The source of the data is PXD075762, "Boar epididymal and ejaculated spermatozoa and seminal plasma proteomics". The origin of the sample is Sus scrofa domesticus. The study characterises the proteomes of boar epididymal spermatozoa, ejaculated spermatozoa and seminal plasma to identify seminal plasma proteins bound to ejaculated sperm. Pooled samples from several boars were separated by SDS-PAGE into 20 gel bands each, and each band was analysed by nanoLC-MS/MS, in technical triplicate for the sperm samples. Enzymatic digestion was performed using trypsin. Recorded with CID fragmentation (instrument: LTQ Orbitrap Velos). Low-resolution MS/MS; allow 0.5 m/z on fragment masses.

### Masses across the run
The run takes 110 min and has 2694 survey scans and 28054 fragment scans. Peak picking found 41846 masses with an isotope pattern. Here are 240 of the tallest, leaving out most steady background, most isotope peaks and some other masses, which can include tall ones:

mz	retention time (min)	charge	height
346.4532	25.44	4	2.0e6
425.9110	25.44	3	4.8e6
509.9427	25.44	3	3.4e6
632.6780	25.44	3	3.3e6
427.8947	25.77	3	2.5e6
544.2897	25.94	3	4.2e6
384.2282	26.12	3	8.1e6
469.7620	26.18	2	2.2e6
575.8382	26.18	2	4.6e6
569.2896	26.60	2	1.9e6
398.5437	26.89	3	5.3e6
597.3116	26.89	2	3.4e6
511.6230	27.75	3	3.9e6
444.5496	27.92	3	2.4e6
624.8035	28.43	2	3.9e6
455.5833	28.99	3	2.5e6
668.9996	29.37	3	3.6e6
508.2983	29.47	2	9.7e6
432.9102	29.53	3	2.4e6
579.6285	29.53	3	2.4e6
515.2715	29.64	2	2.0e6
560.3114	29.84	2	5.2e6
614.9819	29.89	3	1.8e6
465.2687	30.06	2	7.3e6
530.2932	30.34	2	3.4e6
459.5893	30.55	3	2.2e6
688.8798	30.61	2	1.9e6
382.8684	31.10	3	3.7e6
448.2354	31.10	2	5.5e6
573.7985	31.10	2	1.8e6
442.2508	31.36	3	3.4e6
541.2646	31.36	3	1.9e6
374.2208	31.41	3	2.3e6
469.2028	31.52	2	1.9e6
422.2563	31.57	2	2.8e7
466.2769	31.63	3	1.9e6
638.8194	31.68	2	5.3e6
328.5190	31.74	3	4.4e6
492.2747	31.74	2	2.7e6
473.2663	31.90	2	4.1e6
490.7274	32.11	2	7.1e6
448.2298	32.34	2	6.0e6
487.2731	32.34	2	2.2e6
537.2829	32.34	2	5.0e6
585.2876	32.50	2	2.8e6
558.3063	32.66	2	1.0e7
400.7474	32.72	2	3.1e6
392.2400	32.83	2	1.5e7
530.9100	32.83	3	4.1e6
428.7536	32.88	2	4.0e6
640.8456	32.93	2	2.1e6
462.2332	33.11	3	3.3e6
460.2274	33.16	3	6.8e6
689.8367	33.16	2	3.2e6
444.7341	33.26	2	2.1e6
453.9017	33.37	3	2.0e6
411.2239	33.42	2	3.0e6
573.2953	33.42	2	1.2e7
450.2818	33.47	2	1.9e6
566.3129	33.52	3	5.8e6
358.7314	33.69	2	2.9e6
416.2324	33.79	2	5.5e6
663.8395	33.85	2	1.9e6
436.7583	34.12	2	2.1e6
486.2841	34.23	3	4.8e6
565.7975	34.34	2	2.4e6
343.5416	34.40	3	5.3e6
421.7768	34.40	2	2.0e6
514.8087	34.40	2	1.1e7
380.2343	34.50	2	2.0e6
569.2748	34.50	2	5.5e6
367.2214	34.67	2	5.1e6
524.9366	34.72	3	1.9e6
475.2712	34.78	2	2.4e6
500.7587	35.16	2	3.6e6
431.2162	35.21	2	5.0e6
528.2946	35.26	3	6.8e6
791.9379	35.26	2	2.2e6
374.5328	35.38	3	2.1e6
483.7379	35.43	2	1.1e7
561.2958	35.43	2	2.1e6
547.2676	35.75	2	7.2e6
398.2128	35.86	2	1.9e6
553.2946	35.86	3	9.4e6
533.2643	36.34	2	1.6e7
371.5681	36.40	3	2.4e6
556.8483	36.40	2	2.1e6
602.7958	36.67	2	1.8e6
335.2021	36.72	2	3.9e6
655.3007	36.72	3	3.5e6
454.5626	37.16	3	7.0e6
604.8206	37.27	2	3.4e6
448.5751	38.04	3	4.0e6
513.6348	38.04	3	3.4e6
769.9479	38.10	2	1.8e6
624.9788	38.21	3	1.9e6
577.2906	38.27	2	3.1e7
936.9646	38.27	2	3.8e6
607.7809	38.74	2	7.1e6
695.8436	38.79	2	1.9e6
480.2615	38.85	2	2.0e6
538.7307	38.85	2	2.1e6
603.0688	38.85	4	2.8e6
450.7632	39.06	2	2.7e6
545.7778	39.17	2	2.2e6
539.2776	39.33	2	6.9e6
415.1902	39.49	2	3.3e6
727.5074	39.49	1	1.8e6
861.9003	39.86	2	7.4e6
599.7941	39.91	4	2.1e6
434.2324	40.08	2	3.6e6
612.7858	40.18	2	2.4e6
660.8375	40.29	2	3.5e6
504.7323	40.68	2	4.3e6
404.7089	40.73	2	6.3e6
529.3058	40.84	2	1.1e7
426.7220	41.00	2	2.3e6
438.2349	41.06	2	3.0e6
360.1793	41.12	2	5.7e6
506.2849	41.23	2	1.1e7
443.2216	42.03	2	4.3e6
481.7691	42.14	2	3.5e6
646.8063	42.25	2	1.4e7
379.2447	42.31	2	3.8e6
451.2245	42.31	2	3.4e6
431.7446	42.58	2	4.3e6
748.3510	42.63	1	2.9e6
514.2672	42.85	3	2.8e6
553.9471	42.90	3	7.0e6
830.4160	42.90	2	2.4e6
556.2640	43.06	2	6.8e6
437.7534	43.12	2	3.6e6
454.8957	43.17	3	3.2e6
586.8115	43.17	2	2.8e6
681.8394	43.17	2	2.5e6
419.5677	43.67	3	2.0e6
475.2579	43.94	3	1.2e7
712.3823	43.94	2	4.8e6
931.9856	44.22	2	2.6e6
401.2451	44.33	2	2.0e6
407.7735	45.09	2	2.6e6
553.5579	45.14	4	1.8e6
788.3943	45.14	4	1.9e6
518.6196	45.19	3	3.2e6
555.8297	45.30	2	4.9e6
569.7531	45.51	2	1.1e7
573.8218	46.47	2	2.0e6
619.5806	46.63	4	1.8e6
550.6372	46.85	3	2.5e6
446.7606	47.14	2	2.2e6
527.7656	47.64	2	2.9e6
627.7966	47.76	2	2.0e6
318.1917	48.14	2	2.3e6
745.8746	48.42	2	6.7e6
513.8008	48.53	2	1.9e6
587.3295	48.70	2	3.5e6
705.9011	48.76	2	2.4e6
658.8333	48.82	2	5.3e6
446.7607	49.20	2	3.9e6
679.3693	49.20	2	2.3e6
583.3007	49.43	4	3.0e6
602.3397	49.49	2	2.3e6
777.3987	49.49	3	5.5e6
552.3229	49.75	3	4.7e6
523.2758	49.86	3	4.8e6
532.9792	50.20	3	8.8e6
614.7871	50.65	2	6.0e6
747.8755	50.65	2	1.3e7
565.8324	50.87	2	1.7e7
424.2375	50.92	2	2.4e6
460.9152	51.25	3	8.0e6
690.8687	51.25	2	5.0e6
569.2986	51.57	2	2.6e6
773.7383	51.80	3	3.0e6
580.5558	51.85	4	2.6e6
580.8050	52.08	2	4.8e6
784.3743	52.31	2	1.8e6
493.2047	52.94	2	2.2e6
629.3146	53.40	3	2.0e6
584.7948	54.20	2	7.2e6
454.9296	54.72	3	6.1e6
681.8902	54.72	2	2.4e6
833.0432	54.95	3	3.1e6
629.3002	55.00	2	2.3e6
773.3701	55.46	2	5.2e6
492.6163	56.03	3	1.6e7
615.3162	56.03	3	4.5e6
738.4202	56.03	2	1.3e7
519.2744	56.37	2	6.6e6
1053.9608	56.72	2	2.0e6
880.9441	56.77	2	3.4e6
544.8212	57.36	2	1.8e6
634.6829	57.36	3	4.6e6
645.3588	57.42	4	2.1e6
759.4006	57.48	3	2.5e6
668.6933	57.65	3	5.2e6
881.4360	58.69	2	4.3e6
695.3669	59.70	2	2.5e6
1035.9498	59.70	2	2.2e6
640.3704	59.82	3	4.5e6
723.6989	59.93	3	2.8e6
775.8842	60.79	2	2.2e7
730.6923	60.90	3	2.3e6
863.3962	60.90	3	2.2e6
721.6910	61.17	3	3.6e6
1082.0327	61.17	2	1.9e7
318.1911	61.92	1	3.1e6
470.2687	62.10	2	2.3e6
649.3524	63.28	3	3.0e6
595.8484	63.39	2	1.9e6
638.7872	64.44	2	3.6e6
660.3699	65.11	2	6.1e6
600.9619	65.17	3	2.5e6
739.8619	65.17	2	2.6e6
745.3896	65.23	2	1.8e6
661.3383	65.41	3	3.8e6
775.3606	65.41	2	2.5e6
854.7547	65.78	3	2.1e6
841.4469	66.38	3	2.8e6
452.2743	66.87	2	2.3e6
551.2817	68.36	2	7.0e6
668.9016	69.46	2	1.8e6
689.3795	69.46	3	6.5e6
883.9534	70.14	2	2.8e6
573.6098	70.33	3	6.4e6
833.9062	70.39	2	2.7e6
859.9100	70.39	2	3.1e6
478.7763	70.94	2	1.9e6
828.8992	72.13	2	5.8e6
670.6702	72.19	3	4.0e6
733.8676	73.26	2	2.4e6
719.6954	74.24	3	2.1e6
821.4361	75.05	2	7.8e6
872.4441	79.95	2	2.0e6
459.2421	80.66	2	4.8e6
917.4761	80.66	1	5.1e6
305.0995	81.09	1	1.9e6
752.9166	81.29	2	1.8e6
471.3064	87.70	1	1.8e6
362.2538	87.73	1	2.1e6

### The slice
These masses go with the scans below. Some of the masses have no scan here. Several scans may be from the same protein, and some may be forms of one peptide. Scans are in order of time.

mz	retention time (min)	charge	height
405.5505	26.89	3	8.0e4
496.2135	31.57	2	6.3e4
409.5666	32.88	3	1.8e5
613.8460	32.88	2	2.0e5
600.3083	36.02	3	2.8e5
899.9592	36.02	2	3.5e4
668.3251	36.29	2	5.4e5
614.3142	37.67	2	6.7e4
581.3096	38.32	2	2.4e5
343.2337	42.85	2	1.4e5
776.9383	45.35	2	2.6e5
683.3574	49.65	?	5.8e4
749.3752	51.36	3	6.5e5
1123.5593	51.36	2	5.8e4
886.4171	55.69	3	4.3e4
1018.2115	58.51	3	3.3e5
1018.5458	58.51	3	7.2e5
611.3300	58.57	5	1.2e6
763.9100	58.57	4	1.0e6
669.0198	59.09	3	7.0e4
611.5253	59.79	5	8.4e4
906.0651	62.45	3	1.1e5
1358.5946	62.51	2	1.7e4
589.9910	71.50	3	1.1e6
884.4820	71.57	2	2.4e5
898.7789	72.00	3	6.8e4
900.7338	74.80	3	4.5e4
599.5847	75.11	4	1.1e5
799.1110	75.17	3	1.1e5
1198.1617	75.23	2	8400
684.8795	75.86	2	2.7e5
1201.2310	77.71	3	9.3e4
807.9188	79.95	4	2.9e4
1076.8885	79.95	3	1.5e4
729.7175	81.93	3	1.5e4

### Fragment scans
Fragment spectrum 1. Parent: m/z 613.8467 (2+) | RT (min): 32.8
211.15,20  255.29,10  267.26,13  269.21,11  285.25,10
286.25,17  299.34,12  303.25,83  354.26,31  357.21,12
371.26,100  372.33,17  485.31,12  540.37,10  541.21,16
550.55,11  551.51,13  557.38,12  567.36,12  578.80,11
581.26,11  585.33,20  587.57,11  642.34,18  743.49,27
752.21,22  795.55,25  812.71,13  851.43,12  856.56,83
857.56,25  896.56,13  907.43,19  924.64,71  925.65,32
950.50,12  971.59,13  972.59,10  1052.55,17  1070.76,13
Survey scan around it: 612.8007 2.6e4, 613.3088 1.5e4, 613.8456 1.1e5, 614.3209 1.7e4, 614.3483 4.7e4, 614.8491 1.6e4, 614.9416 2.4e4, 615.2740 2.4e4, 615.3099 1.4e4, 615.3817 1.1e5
Potential peptides:
  RVDITPLEQR, firm
Protein: Coiled-coil domain containing 90B (CCDC90B, F1STU7)
Fragment matches:
y2	303.25
y5	642.34
y6	743.49
y7	856.56
y8	971.59
y9	1070.76
b3	371.26
b5	585.33
b7	795.55
b8	924.64
b9	1052.55
y2-H2O	285.25
y2-NH3	286.25
b3-NH3	354.26
b5-H2O	567.36
a5	557.38
a8	896.56
b3 isotope	372.33
y7 isotope	857.56
b8 isotope	925.65
y8 isotope	972.59

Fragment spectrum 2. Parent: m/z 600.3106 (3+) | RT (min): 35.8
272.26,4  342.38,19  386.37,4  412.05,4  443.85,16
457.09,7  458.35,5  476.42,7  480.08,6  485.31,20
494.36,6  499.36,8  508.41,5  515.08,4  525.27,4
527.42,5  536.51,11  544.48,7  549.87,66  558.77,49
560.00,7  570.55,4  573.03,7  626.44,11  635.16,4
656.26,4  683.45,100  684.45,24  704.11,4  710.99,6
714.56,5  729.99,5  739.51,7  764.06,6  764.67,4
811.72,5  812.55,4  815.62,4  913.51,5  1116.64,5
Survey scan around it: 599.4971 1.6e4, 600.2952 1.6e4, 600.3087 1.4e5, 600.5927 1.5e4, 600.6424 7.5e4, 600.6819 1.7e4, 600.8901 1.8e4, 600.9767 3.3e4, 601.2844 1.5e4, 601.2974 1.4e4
Potential peptides:
  ASDRPVLM[Oxidation]TEPSLNPR, firm
Protein: Actin related protein T2 (ACTRT2, A0A8D0S6Y1)
Fragment matches:
y2	272.26
y3	386.37
y4	499.36
y6	683.45
y6++	342.38
y8	913.51
b5	527.42
b6	626.44
b7	739.51
b8++	443.85
b9++	494.36
b10	1116.64
b10++	558.77
b14++	764.67
b9-H2O++	485.31
b10-H2O++	549.87
y6 isotope	684.45

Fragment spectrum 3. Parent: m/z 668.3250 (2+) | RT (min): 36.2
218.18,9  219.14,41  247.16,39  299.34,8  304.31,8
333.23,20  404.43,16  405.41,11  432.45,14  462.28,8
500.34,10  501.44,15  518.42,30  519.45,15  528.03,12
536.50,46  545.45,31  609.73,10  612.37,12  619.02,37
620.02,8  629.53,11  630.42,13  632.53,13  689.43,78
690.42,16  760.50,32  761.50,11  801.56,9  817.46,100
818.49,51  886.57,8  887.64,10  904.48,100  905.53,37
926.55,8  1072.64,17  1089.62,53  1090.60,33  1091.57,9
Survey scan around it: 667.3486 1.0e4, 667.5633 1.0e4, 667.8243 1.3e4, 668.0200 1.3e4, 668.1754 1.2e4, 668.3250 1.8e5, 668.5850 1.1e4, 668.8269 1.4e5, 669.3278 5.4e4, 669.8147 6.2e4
Potential peptides: not identified

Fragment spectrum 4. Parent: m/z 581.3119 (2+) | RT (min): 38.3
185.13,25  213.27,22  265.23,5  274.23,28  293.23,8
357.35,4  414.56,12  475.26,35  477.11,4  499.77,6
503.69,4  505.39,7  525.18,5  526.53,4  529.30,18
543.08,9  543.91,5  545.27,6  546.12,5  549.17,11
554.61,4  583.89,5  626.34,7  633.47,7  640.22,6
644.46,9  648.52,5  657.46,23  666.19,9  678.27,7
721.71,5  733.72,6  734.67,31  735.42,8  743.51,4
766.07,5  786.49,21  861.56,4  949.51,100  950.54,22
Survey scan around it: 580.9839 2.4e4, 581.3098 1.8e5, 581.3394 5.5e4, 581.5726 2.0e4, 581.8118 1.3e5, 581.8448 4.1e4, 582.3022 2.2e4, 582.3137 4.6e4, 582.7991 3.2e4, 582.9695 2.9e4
Potential peptides:
  LVYEQDGPLK, firm
Protein: Phosphatidylethanolamine-binding protein 1 (PEBP1, A0A8D1IYQ4)
Fragment matches:
y3	357.35
y4	414.56
y5	529.30
y5++	265.23
y6	657.46
y7	786.49
y8	949.51
y8++	475.26
b2	213.27
b4	505.39
b5	633.47
a2	185.13
y8 isotope	950.54

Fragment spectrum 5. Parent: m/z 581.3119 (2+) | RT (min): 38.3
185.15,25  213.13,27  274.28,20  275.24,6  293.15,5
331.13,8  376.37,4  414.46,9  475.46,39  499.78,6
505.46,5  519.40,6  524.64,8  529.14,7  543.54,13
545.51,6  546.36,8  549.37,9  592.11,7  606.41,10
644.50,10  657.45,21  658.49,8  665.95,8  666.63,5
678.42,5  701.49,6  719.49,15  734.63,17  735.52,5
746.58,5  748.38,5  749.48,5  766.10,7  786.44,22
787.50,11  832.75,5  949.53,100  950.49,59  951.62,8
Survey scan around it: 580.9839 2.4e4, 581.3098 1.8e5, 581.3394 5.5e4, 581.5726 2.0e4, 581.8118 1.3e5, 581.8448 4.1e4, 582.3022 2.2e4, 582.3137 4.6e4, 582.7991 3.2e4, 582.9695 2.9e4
Same precursor as scan 4 and at about the same time. Shared peaks include that scan's b2, b4, y4, y6, y7, y8 and y8++.
Potential peptides:
  LVYEQDGPLK, firm
Protein: Phosphatidylethanolamine-binding protein 1 (PEBP1, A0A8D1IYQ4)
Fragment matches:
y4	414.46
y6	657.45
y7	786.44
y8	949.53
y8++	475.46
b2	213.13
b3	376.37
b4	505.46
b6	748.38
a2	185.15
y6 isotope	658.49
y8 isotope	950.49

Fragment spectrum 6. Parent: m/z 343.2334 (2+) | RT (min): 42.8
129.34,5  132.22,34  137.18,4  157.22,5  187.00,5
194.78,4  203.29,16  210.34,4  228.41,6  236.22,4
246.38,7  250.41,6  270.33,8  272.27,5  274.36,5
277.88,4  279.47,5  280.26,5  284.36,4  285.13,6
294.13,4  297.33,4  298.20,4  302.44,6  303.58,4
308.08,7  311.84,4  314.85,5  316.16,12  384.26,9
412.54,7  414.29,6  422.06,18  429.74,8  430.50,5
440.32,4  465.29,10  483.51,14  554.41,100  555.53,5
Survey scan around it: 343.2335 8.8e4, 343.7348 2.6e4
Potential peptides:
  KGLIAAI, fair
Protein: Parkinson disease protein 7 homolog (PARK7, Q0R678), if the peptide is right
Fragment matches:
y1	132.22
y2	203.29
y3	274.36
b4	412.54
b5	483.51
b6	554.41
b5-H2O	465.29
b6 isotope	555.53

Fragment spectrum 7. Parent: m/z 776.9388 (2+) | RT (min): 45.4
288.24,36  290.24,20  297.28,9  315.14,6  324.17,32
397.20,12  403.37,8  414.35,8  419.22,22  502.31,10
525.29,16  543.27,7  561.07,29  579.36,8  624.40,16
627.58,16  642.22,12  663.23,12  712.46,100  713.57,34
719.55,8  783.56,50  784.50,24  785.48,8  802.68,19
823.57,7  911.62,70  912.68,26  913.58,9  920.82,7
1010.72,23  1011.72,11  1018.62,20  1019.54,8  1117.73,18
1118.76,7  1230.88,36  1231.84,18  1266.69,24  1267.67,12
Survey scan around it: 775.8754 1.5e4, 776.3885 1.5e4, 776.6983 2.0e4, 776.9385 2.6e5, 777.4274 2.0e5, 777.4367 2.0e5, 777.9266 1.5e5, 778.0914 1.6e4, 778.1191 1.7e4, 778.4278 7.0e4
Potential peptides:
  EVADQVKAPLVLRD, firm
Protein: Parkinson disease protein 7 homolog (PARK7, Q0R678)
Fragment matches:
y2	290.24
y3	403.37
y4	502.31
y6	712.46
y7	783.56
y8	911.62
y9	1010.72
y11++	627.58
y12++	663.23
b5	543.27
b6	642.22
y10-H2O++	561.07
b4-H2O	397.20
b5-H2O	525.29
b6-H2O	624.40
b8-H2O	823.57
y6 isotope	713.57
y7 isotope	784.50
y8 isotope	912.68
y9 isotope	1011.72

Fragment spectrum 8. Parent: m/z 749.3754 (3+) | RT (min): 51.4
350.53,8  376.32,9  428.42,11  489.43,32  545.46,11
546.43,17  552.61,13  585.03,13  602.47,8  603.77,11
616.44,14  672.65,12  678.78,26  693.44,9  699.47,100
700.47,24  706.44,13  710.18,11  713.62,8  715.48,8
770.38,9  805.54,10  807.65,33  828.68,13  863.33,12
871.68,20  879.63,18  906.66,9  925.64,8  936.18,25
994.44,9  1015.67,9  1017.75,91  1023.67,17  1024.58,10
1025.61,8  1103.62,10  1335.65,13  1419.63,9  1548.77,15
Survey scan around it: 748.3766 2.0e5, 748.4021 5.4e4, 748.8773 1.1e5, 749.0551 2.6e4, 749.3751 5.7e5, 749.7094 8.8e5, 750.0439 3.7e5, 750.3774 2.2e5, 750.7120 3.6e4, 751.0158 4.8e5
Potential peptides:
  LVYEQDGPLKC[Carbamidomethyl]DEPILSNR, firm
Protein: Phosphatidylethanolamine-binding protein 1 (PEBP1, A0A8D1IYQ4)
Fragment matches:
y4	489.43
y5	602.47
y6	699.47
y6++	350.53
y7	828.68
y9	1103.62
y9++	552.61
y14++	807.65
y15++	871.68
y17++	1017.75
y17+++	678.78
b7	805.54
b9	1015.67
b12++	710.18
b15++	879.63
y8-H2O	925.64
y3 or b3	376.32
y10++ or b5-NH3	616.44
y16++ or b16++	936.18
y6 isotope	700.47

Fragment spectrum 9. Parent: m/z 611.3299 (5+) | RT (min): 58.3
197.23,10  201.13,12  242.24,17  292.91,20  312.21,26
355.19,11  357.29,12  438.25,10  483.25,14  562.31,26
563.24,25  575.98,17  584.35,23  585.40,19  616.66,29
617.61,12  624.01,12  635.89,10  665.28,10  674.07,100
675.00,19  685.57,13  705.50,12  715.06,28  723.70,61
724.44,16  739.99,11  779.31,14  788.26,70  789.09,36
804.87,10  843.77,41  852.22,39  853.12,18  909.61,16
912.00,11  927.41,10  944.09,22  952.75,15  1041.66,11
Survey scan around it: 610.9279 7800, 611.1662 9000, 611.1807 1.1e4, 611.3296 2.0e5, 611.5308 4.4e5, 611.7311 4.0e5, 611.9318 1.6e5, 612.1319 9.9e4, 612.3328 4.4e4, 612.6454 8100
Potential peptides:
  PVDLGKWSGPLSLQEVDERPQHPLQVK, good
Protein: Phosphatidylethanolamine-binding protein 1 (PEBP1, A0A8D1IYQ4)
Fragment matches:
y5	584.35
y5++	292.91
y11++	674.07
y12++	723.70
y13++	788.26
y14++	852.22
y19+++	724.44
b2	197.23
b3	312.21
b11++	575.98
b14++	739.99
b15++	804.87
y3-NH3	357.29

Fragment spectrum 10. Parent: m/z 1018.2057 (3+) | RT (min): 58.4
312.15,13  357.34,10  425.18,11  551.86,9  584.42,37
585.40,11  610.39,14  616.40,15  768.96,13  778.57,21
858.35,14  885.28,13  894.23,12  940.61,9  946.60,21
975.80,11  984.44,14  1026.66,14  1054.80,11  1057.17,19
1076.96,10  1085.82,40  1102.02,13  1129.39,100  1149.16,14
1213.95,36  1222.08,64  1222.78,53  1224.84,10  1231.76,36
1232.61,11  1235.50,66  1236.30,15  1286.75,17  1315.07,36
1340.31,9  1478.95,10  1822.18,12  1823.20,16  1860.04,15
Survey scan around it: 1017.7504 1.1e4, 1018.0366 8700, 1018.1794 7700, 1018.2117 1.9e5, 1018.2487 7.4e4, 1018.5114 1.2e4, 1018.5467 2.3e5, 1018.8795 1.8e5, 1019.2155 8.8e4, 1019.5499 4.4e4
Potential peptides:
  PVDLGKWSGPLSLQEVDERPQHPLQVK, good
Protein: Phosphatidylethanolamine-binding protein 1 (PEBP1, A0A8D1IYQ4)
Fragment matches:
y5	584.42
y8	946.60
y9++	551.86
y10	1231.76
y10++	616.40
y18++	1057.17
y19++	1085.82
y20++	1129.39
y21++	1222.08
y23++	1315.07
b3	312.15
b4	425.18
b6	610.39
b9	940.61
b18++	975.80
b22++	1235.50
b24++	1340.31
b24+++	894.23
y3-NH3	357.34
y5 isotope	585.40
y10 isotope	1232.61

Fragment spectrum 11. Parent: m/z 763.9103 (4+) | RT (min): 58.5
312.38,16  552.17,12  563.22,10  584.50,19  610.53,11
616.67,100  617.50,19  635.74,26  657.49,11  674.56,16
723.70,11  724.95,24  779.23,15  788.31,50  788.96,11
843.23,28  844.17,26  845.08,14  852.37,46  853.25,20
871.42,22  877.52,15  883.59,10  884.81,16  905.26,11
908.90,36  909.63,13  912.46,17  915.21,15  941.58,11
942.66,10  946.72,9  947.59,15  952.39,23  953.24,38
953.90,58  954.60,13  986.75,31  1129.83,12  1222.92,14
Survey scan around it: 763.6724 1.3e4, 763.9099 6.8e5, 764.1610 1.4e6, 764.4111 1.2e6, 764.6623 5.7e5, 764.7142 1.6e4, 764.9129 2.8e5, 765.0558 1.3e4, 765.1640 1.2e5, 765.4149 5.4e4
Same neutral mass as scan 9, in a different charge state and at about the same time. Shared peaks include scan 9's y5, y13++ and y14++.
Potential peptides:
  PVDLGKWSGPLSLQEVDERPQHPLQVK, firm
Protein: Phosphatidylethanolamine-binding protein 1 (PEBP1, A0A8D1IYQ4)
Fragment matches:
y5	584.50
y8	946.72
y9++	552.17
y10++	616.67
y13++	788.31
y14++	852.37
y15++	908.90
y16++	952.39
y25+++	953.24
b8	883.59
a9	912.46
b6 or b12-H2O++	610.53

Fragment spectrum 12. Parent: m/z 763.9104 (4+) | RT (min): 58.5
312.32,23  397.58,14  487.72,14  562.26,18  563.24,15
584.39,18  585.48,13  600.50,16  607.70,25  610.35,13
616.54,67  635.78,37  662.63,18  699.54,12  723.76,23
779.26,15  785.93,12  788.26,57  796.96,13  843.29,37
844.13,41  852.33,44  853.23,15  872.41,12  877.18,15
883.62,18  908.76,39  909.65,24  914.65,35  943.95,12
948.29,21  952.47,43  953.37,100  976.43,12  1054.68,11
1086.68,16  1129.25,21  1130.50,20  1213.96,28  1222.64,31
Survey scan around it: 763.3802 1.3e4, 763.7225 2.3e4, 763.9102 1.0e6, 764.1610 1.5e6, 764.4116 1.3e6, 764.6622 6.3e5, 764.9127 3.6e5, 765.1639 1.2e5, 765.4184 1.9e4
The same precursor as scan 11 and at about the same time. The peaks in common include scan 11's b8, y5, y10++, y13++, y14++, y15++ and y16++.
Potential peptides:
  PVDLGKWSGPLSLQEVDERPQHPLQVK, firm
Protein: Phosphatidylethanolamine-binding protein 1 (PEBP1, A0A8D1IYQ4)
Fragment matches:
y5	584.39
y10++	616.54
y12++	723.76
y13++	788.26
y14++	852.33
y15++	908.76
y16++	952.47
y20++	1129.25
y23+++	877.18
y24+++	914.65
b3	312.32
b6	610.35
b8	883.62
b18++	976.43
y14-H2O++	843.29

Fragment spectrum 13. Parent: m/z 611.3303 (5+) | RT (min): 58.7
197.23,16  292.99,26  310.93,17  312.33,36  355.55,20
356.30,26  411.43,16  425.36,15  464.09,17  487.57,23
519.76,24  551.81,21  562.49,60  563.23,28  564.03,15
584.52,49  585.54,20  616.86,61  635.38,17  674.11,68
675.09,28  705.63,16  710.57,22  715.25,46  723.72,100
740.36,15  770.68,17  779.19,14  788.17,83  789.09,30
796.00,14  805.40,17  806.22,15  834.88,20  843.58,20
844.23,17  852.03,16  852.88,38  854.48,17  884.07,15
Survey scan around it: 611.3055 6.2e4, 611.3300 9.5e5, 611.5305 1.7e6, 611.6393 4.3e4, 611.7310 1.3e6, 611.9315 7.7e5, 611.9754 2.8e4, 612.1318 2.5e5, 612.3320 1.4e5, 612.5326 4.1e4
The same precursor as scan 9 and at about the same time. The peaks in common include that scan's b3, b14++, y5, y5++, y11++, y12++, y13++ and y14++.
Potential peptides:
  PVDLGKWSGPLSLQEVDERPQHPLQVK, firm
Protein: Phosphatidylethanolamine-binding protein 1 (PEBP1, A0A8D1IYQ4)
Fragment matches:
y4	487.57
y5	584.52
y5++	292.99
y11++	674.11
y12++	723.72
y13++	788.17
y14++	852.03
y16+++	635.38
b2	197.23
b3	312.33
b4	425.36
b14++	740.36
y3-H2O	356.30
y5 isotope	585.54

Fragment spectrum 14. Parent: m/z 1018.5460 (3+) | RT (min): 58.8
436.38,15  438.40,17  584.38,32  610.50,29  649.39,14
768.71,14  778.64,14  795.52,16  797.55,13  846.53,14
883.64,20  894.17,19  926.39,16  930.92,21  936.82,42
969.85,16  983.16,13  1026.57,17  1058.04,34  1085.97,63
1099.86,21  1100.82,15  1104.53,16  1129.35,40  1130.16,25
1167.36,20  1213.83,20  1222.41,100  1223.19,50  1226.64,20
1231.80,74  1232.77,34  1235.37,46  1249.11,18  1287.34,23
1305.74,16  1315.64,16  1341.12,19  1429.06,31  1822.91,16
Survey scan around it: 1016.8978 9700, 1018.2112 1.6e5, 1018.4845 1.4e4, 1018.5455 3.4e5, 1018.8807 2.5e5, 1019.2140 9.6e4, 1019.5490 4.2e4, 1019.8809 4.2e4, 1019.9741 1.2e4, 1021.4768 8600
Potential peptides:
  PVDLGKWSGPLSLQEVDERPQHPLQVK via the M+1 peak, tentative
  PVDLGKWSGPLSLQ[Deamidated]EVDERPQHPLQVK, speculative
  PVDLGKWSGPLSLQEVDERPQ[Deamidated]HPLQVK, speculative
Protein: Phosphatidylethanolamine-binding protein 1 (PEBP1, A0A8D1IYQ4), if the peptide is right
Fragment matches for the first candidate:
y5	584.38
y10	1231.80
y19++	1085.97
y20++	1129.35
y21++	1222.41
y25++	1429.06
b6	610.50
b8	883.64
b22++	1235.37
b24+++	894.17
b25+++	936.82
b26+++	969.85
y23-H2O++	1305.74
b15-H2O++	795.52
y10 isotope	1232.77

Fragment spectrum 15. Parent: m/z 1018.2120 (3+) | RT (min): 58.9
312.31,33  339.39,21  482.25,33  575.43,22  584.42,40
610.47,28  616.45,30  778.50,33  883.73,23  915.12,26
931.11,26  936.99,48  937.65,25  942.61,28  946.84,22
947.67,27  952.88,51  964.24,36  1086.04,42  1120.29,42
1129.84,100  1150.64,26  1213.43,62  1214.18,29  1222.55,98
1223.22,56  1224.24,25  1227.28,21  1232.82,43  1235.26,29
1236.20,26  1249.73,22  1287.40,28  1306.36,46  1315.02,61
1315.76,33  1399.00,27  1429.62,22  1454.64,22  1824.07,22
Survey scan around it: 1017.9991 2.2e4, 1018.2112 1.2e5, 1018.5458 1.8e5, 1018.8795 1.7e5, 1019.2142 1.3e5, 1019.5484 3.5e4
The same neutral mass as scan 12, at another charge and at about the same time. Recurring here: scan 12's b3, b6, b8, y5 and y10++.
Potential peptides:
  PVDLGKWSGPLSLQEVDERPQHPLQVK, good
Protein: Phosphatidylethanolamine-binding protein 1 (PEBP1, A0A8D1IYQ4)
Fragment matches:
y5	584.42
y8	946.84
y10++	616.45
y19++	1086.04
y21++	1222.55
y23++	1315.02
y25+++	952.88
b3	312.31
b5	482.25
b6	610.47
b8	883.73
b11	1150.64
b22++	1235.26
y20-H2O++	1120.29
b21+++ or b7-H2O	778.50

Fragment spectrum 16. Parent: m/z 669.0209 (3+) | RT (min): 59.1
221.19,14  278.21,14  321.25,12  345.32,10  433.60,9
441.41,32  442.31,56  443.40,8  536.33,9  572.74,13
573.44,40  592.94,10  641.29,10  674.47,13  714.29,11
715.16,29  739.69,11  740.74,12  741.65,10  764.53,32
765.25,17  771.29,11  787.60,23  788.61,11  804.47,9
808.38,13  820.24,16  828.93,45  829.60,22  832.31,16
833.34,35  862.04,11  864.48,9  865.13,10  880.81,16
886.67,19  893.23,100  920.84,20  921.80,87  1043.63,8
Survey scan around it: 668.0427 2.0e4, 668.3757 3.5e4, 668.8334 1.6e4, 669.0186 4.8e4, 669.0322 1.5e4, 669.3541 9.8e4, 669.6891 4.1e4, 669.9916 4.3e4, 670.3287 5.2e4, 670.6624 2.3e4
Potential peptides:
  YGGAEVDELGKVLTPTQ[Deamidated]VK, good
Protein: Phosphatidylethanolamine-binding protein 1 (PEBP1, A0A8D1IYQ4)
Fragment matches:
y5	573.44
y6	674.47
y7	787.60
y8	886.67
y10++	536.33
y11++	592.94
y13++	715.16
y14++	764.53
y15++	828.93
y16++	864.48
y17++	893.23
y18++	921.80
b2	221.19
b3	278.21
b17++	880.81
a4	321.25
y7 isotope	788.61

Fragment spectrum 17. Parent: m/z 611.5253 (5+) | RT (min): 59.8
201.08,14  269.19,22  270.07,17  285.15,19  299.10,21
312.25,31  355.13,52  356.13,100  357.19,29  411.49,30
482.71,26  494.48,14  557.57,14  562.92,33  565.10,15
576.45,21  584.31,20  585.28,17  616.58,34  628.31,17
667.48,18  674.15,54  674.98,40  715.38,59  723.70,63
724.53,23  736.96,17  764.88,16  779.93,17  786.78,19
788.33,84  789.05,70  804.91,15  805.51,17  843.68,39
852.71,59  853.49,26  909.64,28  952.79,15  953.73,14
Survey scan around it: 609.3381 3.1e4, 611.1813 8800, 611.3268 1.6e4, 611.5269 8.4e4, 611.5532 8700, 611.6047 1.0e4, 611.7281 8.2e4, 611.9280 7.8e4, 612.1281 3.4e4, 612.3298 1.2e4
Potential peptides:
  PVDLGKWSGPLSLQEVDERPQ[Deamidated]HPLQVK, speculative
  PVDLGKWSGPLSLQEVDERPQHPLQ[Deamidated]VK, speculative
  PVDLGKWSGPLSLQ[Deamidated]EVDERPQHPLQVK, speculative
Protein: Phosphatidylethanolamine-binding protein 1 (PEBP1, A0A8D1IYQ4), if the peptide is right
Fragment matches for the first candidate:
y5	584.31
y13++	788.33
y14++	852.71
y16++	952.79
b3	312.25
b15++	804.91

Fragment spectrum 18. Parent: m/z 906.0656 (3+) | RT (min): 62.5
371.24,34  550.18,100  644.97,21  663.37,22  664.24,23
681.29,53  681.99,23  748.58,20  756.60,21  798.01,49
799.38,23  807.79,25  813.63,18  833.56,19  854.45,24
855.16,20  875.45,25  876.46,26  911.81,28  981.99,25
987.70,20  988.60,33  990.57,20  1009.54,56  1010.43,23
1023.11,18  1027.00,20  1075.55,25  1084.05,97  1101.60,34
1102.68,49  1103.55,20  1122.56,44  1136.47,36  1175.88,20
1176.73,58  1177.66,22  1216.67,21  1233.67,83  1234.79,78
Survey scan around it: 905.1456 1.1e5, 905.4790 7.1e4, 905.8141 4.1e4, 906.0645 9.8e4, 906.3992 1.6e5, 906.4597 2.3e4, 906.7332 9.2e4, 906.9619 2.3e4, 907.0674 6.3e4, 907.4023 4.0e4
Potential peptides:
  VGTADYGGATDQSDQQLDC[Carbamidomethyl]ALDLM[Oxidation]R, good
Protein: F-actin-capping protein subunit beta (CAPZB, A0A8D1FN78)
Fragment matches:
y4	550.18
y5	663.37
y8	1009.54
y9	1122.56
y14++	855.16
y18++	1027.00
b7	664.24
b12	1136.47
b16++	798.01
b17++	854.45
b18++	911.81
b21++	1084.05
y7-H2O	876.46
b10-H2O	875.45
y8 isotope	1010.43

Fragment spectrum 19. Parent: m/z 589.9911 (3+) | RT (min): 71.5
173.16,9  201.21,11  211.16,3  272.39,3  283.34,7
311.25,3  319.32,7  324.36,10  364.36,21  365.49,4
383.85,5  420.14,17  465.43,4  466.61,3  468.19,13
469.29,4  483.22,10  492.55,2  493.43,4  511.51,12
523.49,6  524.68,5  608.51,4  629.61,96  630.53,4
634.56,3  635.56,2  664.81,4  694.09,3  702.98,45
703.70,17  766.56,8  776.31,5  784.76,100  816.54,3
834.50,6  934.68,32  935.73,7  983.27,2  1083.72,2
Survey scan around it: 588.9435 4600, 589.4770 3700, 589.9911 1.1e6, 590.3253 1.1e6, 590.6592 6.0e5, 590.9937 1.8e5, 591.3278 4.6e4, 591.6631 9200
Potential peptides:
  SLYFPLLPAPPHYPR, firm
Protein: Uncharacterized protein (A0A8D1L8S2)
Fragment matches:
y2	272.39
y6	766.56
y6++	383.85
y8	934.68
y8++	468.19
y11++	629.61
y11+++	420.14
y12++	702.98
y13++	784.76
b2	201.21
b3	364.36
b4	511.51
b5	608.51
b7	834.50
y12-H2O++	694.09
b7-H2O	816.54
a2	173.16
b3 isotope	365.49
y8 isotope	935.73

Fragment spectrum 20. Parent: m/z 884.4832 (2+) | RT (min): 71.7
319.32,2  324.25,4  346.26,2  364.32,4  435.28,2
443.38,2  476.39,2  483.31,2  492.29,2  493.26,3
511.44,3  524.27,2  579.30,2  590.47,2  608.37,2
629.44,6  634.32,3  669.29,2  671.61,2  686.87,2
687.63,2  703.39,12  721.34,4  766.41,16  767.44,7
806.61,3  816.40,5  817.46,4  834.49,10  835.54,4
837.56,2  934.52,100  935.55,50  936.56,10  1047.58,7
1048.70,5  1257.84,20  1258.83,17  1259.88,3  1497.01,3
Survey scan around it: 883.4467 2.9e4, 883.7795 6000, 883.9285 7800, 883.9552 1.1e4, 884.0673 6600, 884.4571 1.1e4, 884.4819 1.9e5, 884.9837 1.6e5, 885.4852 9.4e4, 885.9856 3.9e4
The same neutral mass as scan 19, at another charge and at about the same time. Shared peaks include that scan's b3, b4, b5, b7, y6, y8 and y11++.
Potential peptides:
  SLYFPLLPAPPHYPR, firm
Protein: Uncharacterized protein (A0A8D1L8S2)
Fragment matches:
y3	435.28
y5	669.29
y6	766.41
y7	837.56
y8	934.52
y9	1047.58
y11	1257.84
y11++	629.44
b3	364.32
b4	511.44
b5	608.37
b6	721.34
b7	834.49
b13	1497.01
b3-H2O	346.26
b4-H2O	493.26
b5-H2O	590.47
b6-H2O	703.39
b7-H2O	816.40
a7	806.61
y6 isotope	767.44
b7 isotope	835.54
y8 isotope	935.55
y9 isotope	1048.70
y11 isotope	1258.83

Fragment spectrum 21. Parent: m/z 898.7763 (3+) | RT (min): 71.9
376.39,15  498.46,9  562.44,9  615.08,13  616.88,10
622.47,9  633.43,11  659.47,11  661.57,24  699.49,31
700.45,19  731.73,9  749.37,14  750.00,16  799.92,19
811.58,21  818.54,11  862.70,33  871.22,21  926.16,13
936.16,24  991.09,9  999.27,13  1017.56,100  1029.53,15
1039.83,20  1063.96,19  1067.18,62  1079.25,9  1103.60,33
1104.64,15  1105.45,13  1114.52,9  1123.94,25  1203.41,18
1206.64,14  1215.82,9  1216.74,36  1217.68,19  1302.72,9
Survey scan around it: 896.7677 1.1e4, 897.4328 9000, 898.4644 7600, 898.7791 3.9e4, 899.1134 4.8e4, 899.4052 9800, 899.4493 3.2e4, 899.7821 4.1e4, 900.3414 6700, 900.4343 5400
Relative to scan 8, this peptide measures about 448.20 Da heavier. Recurring here: scan 8's y6, y9 and y17++.
Potential peptides:
  YVWLVYEQDGPLKC[Carbamidomethyl]DEPILSNR, firm
Protein: Phosphatidylethanolamine-binding protein 1 (PEBP1, A0A8D1IYQ4)
Fragment matches:
y3	376.39
y6	699.49
y9	1103.60
y13++	750.00
y16++	936.16
y17++	1017.56
y18++	1067.18
y19++	1123.94
y20++	1216.74
b4	562.44
b5	661.57
y15-H2O++	862.70
y7-NH3 or y20+++	811.58
y6 isotope	700.45
y9 isotope	1104.64

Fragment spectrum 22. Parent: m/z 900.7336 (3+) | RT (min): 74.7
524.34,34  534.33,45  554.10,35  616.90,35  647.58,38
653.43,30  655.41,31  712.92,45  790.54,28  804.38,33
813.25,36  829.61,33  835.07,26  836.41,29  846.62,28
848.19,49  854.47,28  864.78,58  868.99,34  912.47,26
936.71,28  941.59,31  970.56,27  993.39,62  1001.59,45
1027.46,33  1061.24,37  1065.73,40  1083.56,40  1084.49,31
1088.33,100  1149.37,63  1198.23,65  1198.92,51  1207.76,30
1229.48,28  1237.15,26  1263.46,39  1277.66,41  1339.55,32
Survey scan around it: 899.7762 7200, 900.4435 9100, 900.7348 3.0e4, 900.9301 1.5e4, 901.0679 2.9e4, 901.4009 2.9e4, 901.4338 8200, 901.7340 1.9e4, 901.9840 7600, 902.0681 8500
Compared with scan 18, this peptide measures about 16.00 Da lighter. Shared peaks include scan 18's b17++. Moved by the same mass: scan 18's y4 to 534.33, y5 to 647.58, y8 to 993.39.
Potential peptides:
  VGTADYGGATDQSDQQLDC[Carbamidomethyl]ALDLMR, tentative
Protein: F-actin-capping protein subunit beta (CAPZB, A0A8D1FN78), if the peptide is right
Fragment matches:
y4	534.33
y5	647.58
y8	993.39
b17++	854.47
b20++	1027.46
b23++	1198.23
b24++	1263.46

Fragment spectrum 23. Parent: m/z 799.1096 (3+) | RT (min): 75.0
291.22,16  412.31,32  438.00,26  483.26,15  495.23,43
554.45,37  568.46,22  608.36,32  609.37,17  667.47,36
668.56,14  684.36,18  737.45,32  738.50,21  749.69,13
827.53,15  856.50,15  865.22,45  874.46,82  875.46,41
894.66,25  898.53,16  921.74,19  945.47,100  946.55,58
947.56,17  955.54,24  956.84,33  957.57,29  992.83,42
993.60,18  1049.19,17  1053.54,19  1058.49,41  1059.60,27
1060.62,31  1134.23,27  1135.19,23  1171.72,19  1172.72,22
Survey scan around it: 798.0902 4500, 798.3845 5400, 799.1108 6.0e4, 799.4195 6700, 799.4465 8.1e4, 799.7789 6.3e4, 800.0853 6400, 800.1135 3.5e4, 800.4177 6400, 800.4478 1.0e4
Potential peptides:
  KGLIAAIC[Carbamidomethyl]AGPTALLAHEIGFGSK, firm
Protein: Parkinson disease protein 7 homolog (PARK7, Q0R678)
Fragment matches:
y3	291.22
y5	495.23
y6	608.36
y7	737.45
y8	874.46
y8++	438.00
y9	945.47
y10	1058.49
y11	1171.72
y15++	749.69
y17++	865.22
y18++	921.74
y19++	956.84
y20++	992.83
y21++	1049.19
y23++	1134.23
b4	412.31
b5	483.26
b6	554.45
b7	667.47
b8	827.53
b9	898.53
b10	955.54
b18++	894.66
b21++	1053.54
b12-H2O++	568.46
y6 isotope	609.37
b7 isotope	668.56
y8 isotope	875.46
y9 isotope	946.55
y10 isotope	1059.60

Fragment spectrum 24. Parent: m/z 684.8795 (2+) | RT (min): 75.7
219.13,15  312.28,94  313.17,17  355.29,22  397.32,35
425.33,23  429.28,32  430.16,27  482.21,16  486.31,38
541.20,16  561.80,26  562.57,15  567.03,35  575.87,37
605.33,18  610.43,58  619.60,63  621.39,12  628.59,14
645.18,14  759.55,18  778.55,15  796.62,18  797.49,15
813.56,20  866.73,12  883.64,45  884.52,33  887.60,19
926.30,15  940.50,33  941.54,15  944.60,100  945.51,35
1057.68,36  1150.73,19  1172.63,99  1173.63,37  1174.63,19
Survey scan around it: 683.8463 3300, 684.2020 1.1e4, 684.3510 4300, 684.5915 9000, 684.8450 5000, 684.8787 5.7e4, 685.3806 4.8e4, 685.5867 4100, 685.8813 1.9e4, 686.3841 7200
Relative to scan 10, this peptide measures about 1683.85 Da lighter. The peaks in common include that scan's b3, b4, b6 and b9.
Potential peptides:
  PVDLGKWSGPLSL, firm
Protein: Phosphatidylethanolamine-binding protein 1 (PEBP1, A0A8D1IYQ4)
Fragment matches:
y2	219.13
y4	429.28
y5	486.31
y7	759.55
y8	887.60
y9	944.60
y10	1057.68
y11	1172.63
b3	312.28
b4	425.33
b5	482.21
b6	610.43
b7	796.62
b8	883.64
b9	940.50
b11	1150.73
b11++	575.87
b12++	619.60
b7-H2O	778.55
a4	397.32
b9 isotope	941.54
y9 isotope	945.51
y11 isotope	1173.63

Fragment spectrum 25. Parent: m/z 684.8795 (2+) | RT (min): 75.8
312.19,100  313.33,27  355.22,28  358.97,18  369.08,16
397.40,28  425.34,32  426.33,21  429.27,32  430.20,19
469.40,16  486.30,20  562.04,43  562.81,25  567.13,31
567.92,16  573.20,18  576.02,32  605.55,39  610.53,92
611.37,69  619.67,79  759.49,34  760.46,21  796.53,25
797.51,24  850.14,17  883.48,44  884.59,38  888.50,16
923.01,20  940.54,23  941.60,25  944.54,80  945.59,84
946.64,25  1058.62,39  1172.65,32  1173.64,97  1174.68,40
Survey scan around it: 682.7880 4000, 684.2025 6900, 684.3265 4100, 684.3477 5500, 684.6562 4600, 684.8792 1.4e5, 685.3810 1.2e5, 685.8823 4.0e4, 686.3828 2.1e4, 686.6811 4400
Same precursor as scan 24 and at about the same time. Recurring here: that scan's b8, b9, b11++, y4, y5, y7, y9 and y11.
Potential peptides:
  PVDLGKWSGPLSL, firm
Protein: Phosphatidylethanolamine-binding protein 1 (PEBP1, A0A8D1IYQ4)
Fragment matches:
y4	429.27
y5	486.30
y7	759.49
y9	944.54
y11	1172.65
b3	312.19
b4	425.34
b7	796.53
b8	883.48
b9	940.54
b11++	576.02
y7 isotope	760.46

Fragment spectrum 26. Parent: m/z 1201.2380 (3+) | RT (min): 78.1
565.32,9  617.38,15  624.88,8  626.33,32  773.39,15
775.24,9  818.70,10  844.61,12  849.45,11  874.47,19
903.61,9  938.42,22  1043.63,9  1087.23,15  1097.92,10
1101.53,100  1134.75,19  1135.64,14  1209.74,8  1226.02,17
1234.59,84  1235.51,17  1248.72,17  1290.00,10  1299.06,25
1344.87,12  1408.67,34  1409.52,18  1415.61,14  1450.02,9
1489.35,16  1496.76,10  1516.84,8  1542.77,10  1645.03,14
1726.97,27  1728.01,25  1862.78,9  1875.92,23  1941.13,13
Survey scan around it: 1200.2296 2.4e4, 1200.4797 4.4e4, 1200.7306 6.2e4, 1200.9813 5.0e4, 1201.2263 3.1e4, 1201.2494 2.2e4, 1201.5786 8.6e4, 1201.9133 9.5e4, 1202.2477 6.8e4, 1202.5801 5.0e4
Potential peptides:
  FLKEPPFFQPPTSPLPQNQC[Carbamidomethyl]FPC[Carbamidomethyl]AFPC[Carbamidomethyl]PPR, good
Protein: Uncharacterized protein (A0A8D1L8S2)
Fragment matches:
y5	626.33
y6	773.39
y7	844.61
y9	1101.53
y10	1248.72
y10++	624.88
y11	1408.67
y15	1875.92
y15++	938.42
y17++	1043.63
y18++	1087.23
y21++	1234.59
y22++	1299.06
y26++	1542.77
b9	1134.75
b13	1516.84
b15	1726.97
b19++	1097.92
b24++	1415.61
b16-H2O++	903.61
b9 isotope	1135.64
y11 isotope	1409.52

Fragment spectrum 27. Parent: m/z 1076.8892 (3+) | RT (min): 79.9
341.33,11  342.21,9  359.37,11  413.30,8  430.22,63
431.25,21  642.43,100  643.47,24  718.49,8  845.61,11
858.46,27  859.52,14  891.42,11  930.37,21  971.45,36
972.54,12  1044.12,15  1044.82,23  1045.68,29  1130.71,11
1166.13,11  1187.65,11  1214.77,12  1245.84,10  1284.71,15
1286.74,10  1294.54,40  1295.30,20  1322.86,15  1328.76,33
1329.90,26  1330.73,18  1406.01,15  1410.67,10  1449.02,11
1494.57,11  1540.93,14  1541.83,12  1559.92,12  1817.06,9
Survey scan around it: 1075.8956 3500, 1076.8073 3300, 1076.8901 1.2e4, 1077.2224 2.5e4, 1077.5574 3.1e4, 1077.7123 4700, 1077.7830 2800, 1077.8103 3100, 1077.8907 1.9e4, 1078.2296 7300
Potential peptides:
  SRPTSITWDGLNPDKLYTLVLTDPDAPSR, good
Protein: Phosphatidylethanolamine-binding protein 1 (PEBP1, A0A8D1IYQ4)
Fragment matches:
y3	359.37
y4	430.22
y8	858.46
y9	971.45
y12	1284.71
b3	341.33
b9	1044.82
b11	1214.77
b12	1328.76
b14	1540.93
b16++	891.42
y4-NH3	413.30
y6 or b6	642.43
y23++ or b23++	1294.54
y4 isotope	431.25
y8 isotope	859.52
y9 isotope	972.54
b12 isotope	1329.90
b14 isotope	1541.83

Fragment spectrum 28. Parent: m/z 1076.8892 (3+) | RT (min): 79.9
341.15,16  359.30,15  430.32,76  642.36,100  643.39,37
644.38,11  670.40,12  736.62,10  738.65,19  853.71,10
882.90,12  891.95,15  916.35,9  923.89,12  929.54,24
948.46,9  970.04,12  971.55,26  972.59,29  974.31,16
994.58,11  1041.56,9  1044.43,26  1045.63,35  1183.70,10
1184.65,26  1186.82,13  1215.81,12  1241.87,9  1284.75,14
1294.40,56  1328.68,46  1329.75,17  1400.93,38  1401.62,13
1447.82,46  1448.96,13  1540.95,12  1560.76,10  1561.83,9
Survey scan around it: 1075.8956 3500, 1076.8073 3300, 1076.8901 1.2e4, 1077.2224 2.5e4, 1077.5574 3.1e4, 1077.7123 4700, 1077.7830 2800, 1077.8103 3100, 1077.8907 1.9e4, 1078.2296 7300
Same precursor as scan 27 and at about the same time. Recurring here: scan 27's b3, b9, b12, y3, y4, y9 and y12.
Potential peptides:
  SRPTSITWDGLNPDKLYTLVLTDPDAPSR, firm
Protein: Phosphatidylethanolamine-binding protein 1 (PEBP1, A0A8D1IYQ4)
Fragment matches:
y3	359.30
y4	430.32
y6	642.36
y9	971.55
y11	1183.70
y12	1284.75
y13	1447.82
y14	1560.76
b3	341.15
b8	929.54
b9	1044.43
b12	1328.68
b16++	891.95
y23++ or b23++	1294.40
y6 isotope	643.39
b12 isotope	1329.75
y13 isotope	1448.96
y14 isotope	1561.83

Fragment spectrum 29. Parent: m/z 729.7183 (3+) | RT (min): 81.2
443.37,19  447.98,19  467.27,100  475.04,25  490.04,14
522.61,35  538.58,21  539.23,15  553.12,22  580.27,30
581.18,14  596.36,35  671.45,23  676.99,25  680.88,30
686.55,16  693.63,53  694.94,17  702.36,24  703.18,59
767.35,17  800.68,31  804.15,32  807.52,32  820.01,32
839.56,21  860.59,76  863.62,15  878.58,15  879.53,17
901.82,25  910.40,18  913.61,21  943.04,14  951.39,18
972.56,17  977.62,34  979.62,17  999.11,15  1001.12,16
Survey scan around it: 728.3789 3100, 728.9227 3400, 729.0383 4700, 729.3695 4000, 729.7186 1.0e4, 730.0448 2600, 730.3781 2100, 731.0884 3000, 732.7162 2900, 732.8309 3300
Potential peptides:
  QIKPYTLMSM[Oxidation]VANLLYER via the M+1 peak, tentative
  QIKPYTLM[Oxidation]SMVANLLYER via the M+1 peak, tentative
Protein: Proteasome subunit beta (PSMB3, A0A4X1UGB1)
Fragment matches for the first candidate:
y4	580.27
y5	693.63
y6	807.52
y7	878.58
y8	977.62
b14++	804.15
b10-H2O++	596.36
y3 or b4	467.27
y14++ or b15++	860.59
y4 isotope	581.18

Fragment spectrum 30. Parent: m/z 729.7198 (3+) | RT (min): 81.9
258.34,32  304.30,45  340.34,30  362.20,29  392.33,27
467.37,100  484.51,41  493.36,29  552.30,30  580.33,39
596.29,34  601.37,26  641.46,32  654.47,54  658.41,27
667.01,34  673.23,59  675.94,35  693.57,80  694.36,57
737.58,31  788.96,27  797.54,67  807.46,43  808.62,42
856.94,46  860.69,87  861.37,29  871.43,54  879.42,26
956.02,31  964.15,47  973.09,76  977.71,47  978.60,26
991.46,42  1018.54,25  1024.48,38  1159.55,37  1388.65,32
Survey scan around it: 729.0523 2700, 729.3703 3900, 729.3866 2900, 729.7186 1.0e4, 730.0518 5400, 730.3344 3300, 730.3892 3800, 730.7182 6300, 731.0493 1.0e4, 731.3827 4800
Potential peptides:
  QIKPYTLM[Oxidation]SMVANLLYER via the M+1 peak, tentative
  QIKPYTLMSM[Oxidation]VANLLYER via the M+1 peak, speculative
  QIKP[Oxidation]YTLMSMVANLLYER via the M+1 peak, speculative
Protein: Proteasome subunit beta (PSMB3, A0A4X1UGB1)
Fragment matches for the first candidate:
y2	304.30
y4	580.33
y5	693.57
y6	807.46
y8	977.71
y16++	973.09
b8	991.46
y7-NH3	861.37
y3 or b4	467.37
y14++ or b15++	860.69
y8 isotope	978.60

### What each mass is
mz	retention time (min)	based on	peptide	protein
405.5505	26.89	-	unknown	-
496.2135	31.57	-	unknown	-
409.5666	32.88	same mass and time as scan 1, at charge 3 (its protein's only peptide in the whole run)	RVDITPLEQR	CCDC90B (rests on one peptide)
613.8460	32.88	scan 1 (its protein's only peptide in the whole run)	RVDITPLEQR	CCDC90B (rests on one peptide)
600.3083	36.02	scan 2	ASDRPVLM[Oxidation]TEPSLNPR	ACTRT2
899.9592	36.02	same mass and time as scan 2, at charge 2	ASDRPVLM[Oxidation]TEPSLNPR	ACTRT2
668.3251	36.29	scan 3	unknown	-
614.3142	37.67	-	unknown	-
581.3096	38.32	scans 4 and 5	LVYEQDGPLK	PEBP1
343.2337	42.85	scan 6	KGLIAAI (uncertain)	PARK7, if the peptide is right
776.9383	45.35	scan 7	EVADQVKAPLVLRD	PARK7
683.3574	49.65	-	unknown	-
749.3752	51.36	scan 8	LVYEQDGPLKC[Carbamidomethyl]DEPILSNR	PEBP1
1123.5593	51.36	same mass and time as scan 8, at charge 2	LVYEQDGPLKC[Carbamidomethyl]DEPILSNR	PEBP1
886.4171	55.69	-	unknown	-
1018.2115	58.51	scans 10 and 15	PVDLGKWSGPLSLQEVDERPQHPLQVK	PEBP1
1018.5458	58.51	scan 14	PVDLGKWSGPLSLQEVDERPQHPLQVK via the M+1 peak (only a guess)	PEBP1, if the peptide is right
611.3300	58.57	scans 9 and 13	PVDLGKWSGPLSLQEVDERPQHPLQVK	PEBP1
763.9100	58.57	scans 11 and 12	PVDLGKWSGPLSLQEVDERPQHPLQVK	PEBP1
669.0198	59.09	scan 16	YGGAEVDELGKVLTPTQ[Deamidated]VK	PEBP1
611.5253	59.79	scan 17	PVDLGKWSGPLSLQEVDERPQ[Deamidated]HPLQVK (only a guess)	PEBP1, if the peptide is right
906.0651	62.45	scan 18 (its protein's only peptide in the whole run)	VGTADYGGATDQSDQQLDC[Carbamidomethyl]ALDLM[Oxidation]R	CAPZB (rests on one peptide)
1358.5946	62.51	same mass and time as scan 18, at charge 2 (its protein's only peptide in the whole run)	VGTADYGGATDQSDQQLDC[Carbamidomethyl]ALDLM[Oxidation]R	CAPZB (rests on one peptide)
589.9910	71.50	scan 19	SLYFPLLPAPPHYPR	Uncharacterized protein (A0A8D1L8S2)
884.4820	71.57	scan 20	SLYFPLLPAPPHYPR	Uncharacterized protein (A0A8D1L8S2)
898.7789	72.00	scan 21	YVWLVYEQDGPLKC[Carbamidomethyl]DEPILSNR	PEBP1
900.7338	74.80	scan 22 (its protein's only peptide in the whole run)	VGTADYGGATDQSDQQLDC[Carbamidomethyl]ALDLMR (uncertain)	CAPZB, if the peptide is right (rests on one peptide)
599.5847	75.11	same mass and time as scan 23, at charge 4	KGLIAAIC[Carbamidomethyl]AGPTALLAHEIGFGSK	PARK7
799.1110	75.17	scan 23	KGLIAAIC[Carbamidomethyl]AGPTALLAHEIGFGSK	PARK7
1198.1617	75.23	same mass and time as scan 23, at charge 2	KGLIAAIC[Carbamidomethyl]AGPTALLAHEIGFGSK	PARK7
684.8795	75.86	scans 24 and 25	PVDLGKWSGPLSL	PEBP1
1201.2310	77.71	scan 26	FLKEPPFFQPPTSPLPQNQC[Carbamidomethyl]FPC[Carbamidomethyl]AFPC[Carbamidomethyl]PPR	Uncharacterized protein (A0A8D1L8S2)
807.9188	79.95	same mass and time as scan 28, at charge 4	SRPTSITWDGLNPDKLYTLVLTDPDAPSR	PEBP1
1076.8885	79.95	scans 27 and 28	SRPTSITWDGLNPDKLYTLVLTDPDAPSR	PEBP1
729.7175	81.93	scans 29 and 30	QIKPYTLM[Oxidation]SMVANLLYER via the M+1 peak (site uncertain)	PSMB3

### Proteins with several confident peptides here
- Scans 4, 5, 8, 9, 10, 11, 12, 13, 15, 16, 21, 24, 25, 27 and 28: 7 peptides of Phosphatidylethanolamine-binding protein 1 (PEBP1, A0A8D1IYQ4). These scans cover residues 2-76 and 120-141 of its 187 residues. Scans 14 and 17 may belong here too.
- Scans 7 and 23: 2 peptides of Parkinson disease protein 7 homolog (PARK7, Q0R678). These scans cover residues 99-122 and 176-189 of its 189 residues. Scan 6 may belong here too.
- Scans 19, 20 and 26: 2 peptides of Uncharacterized protein (A0A8D1L8S2). These scans cover residues 143-172 and 181-195 of its 286 residues.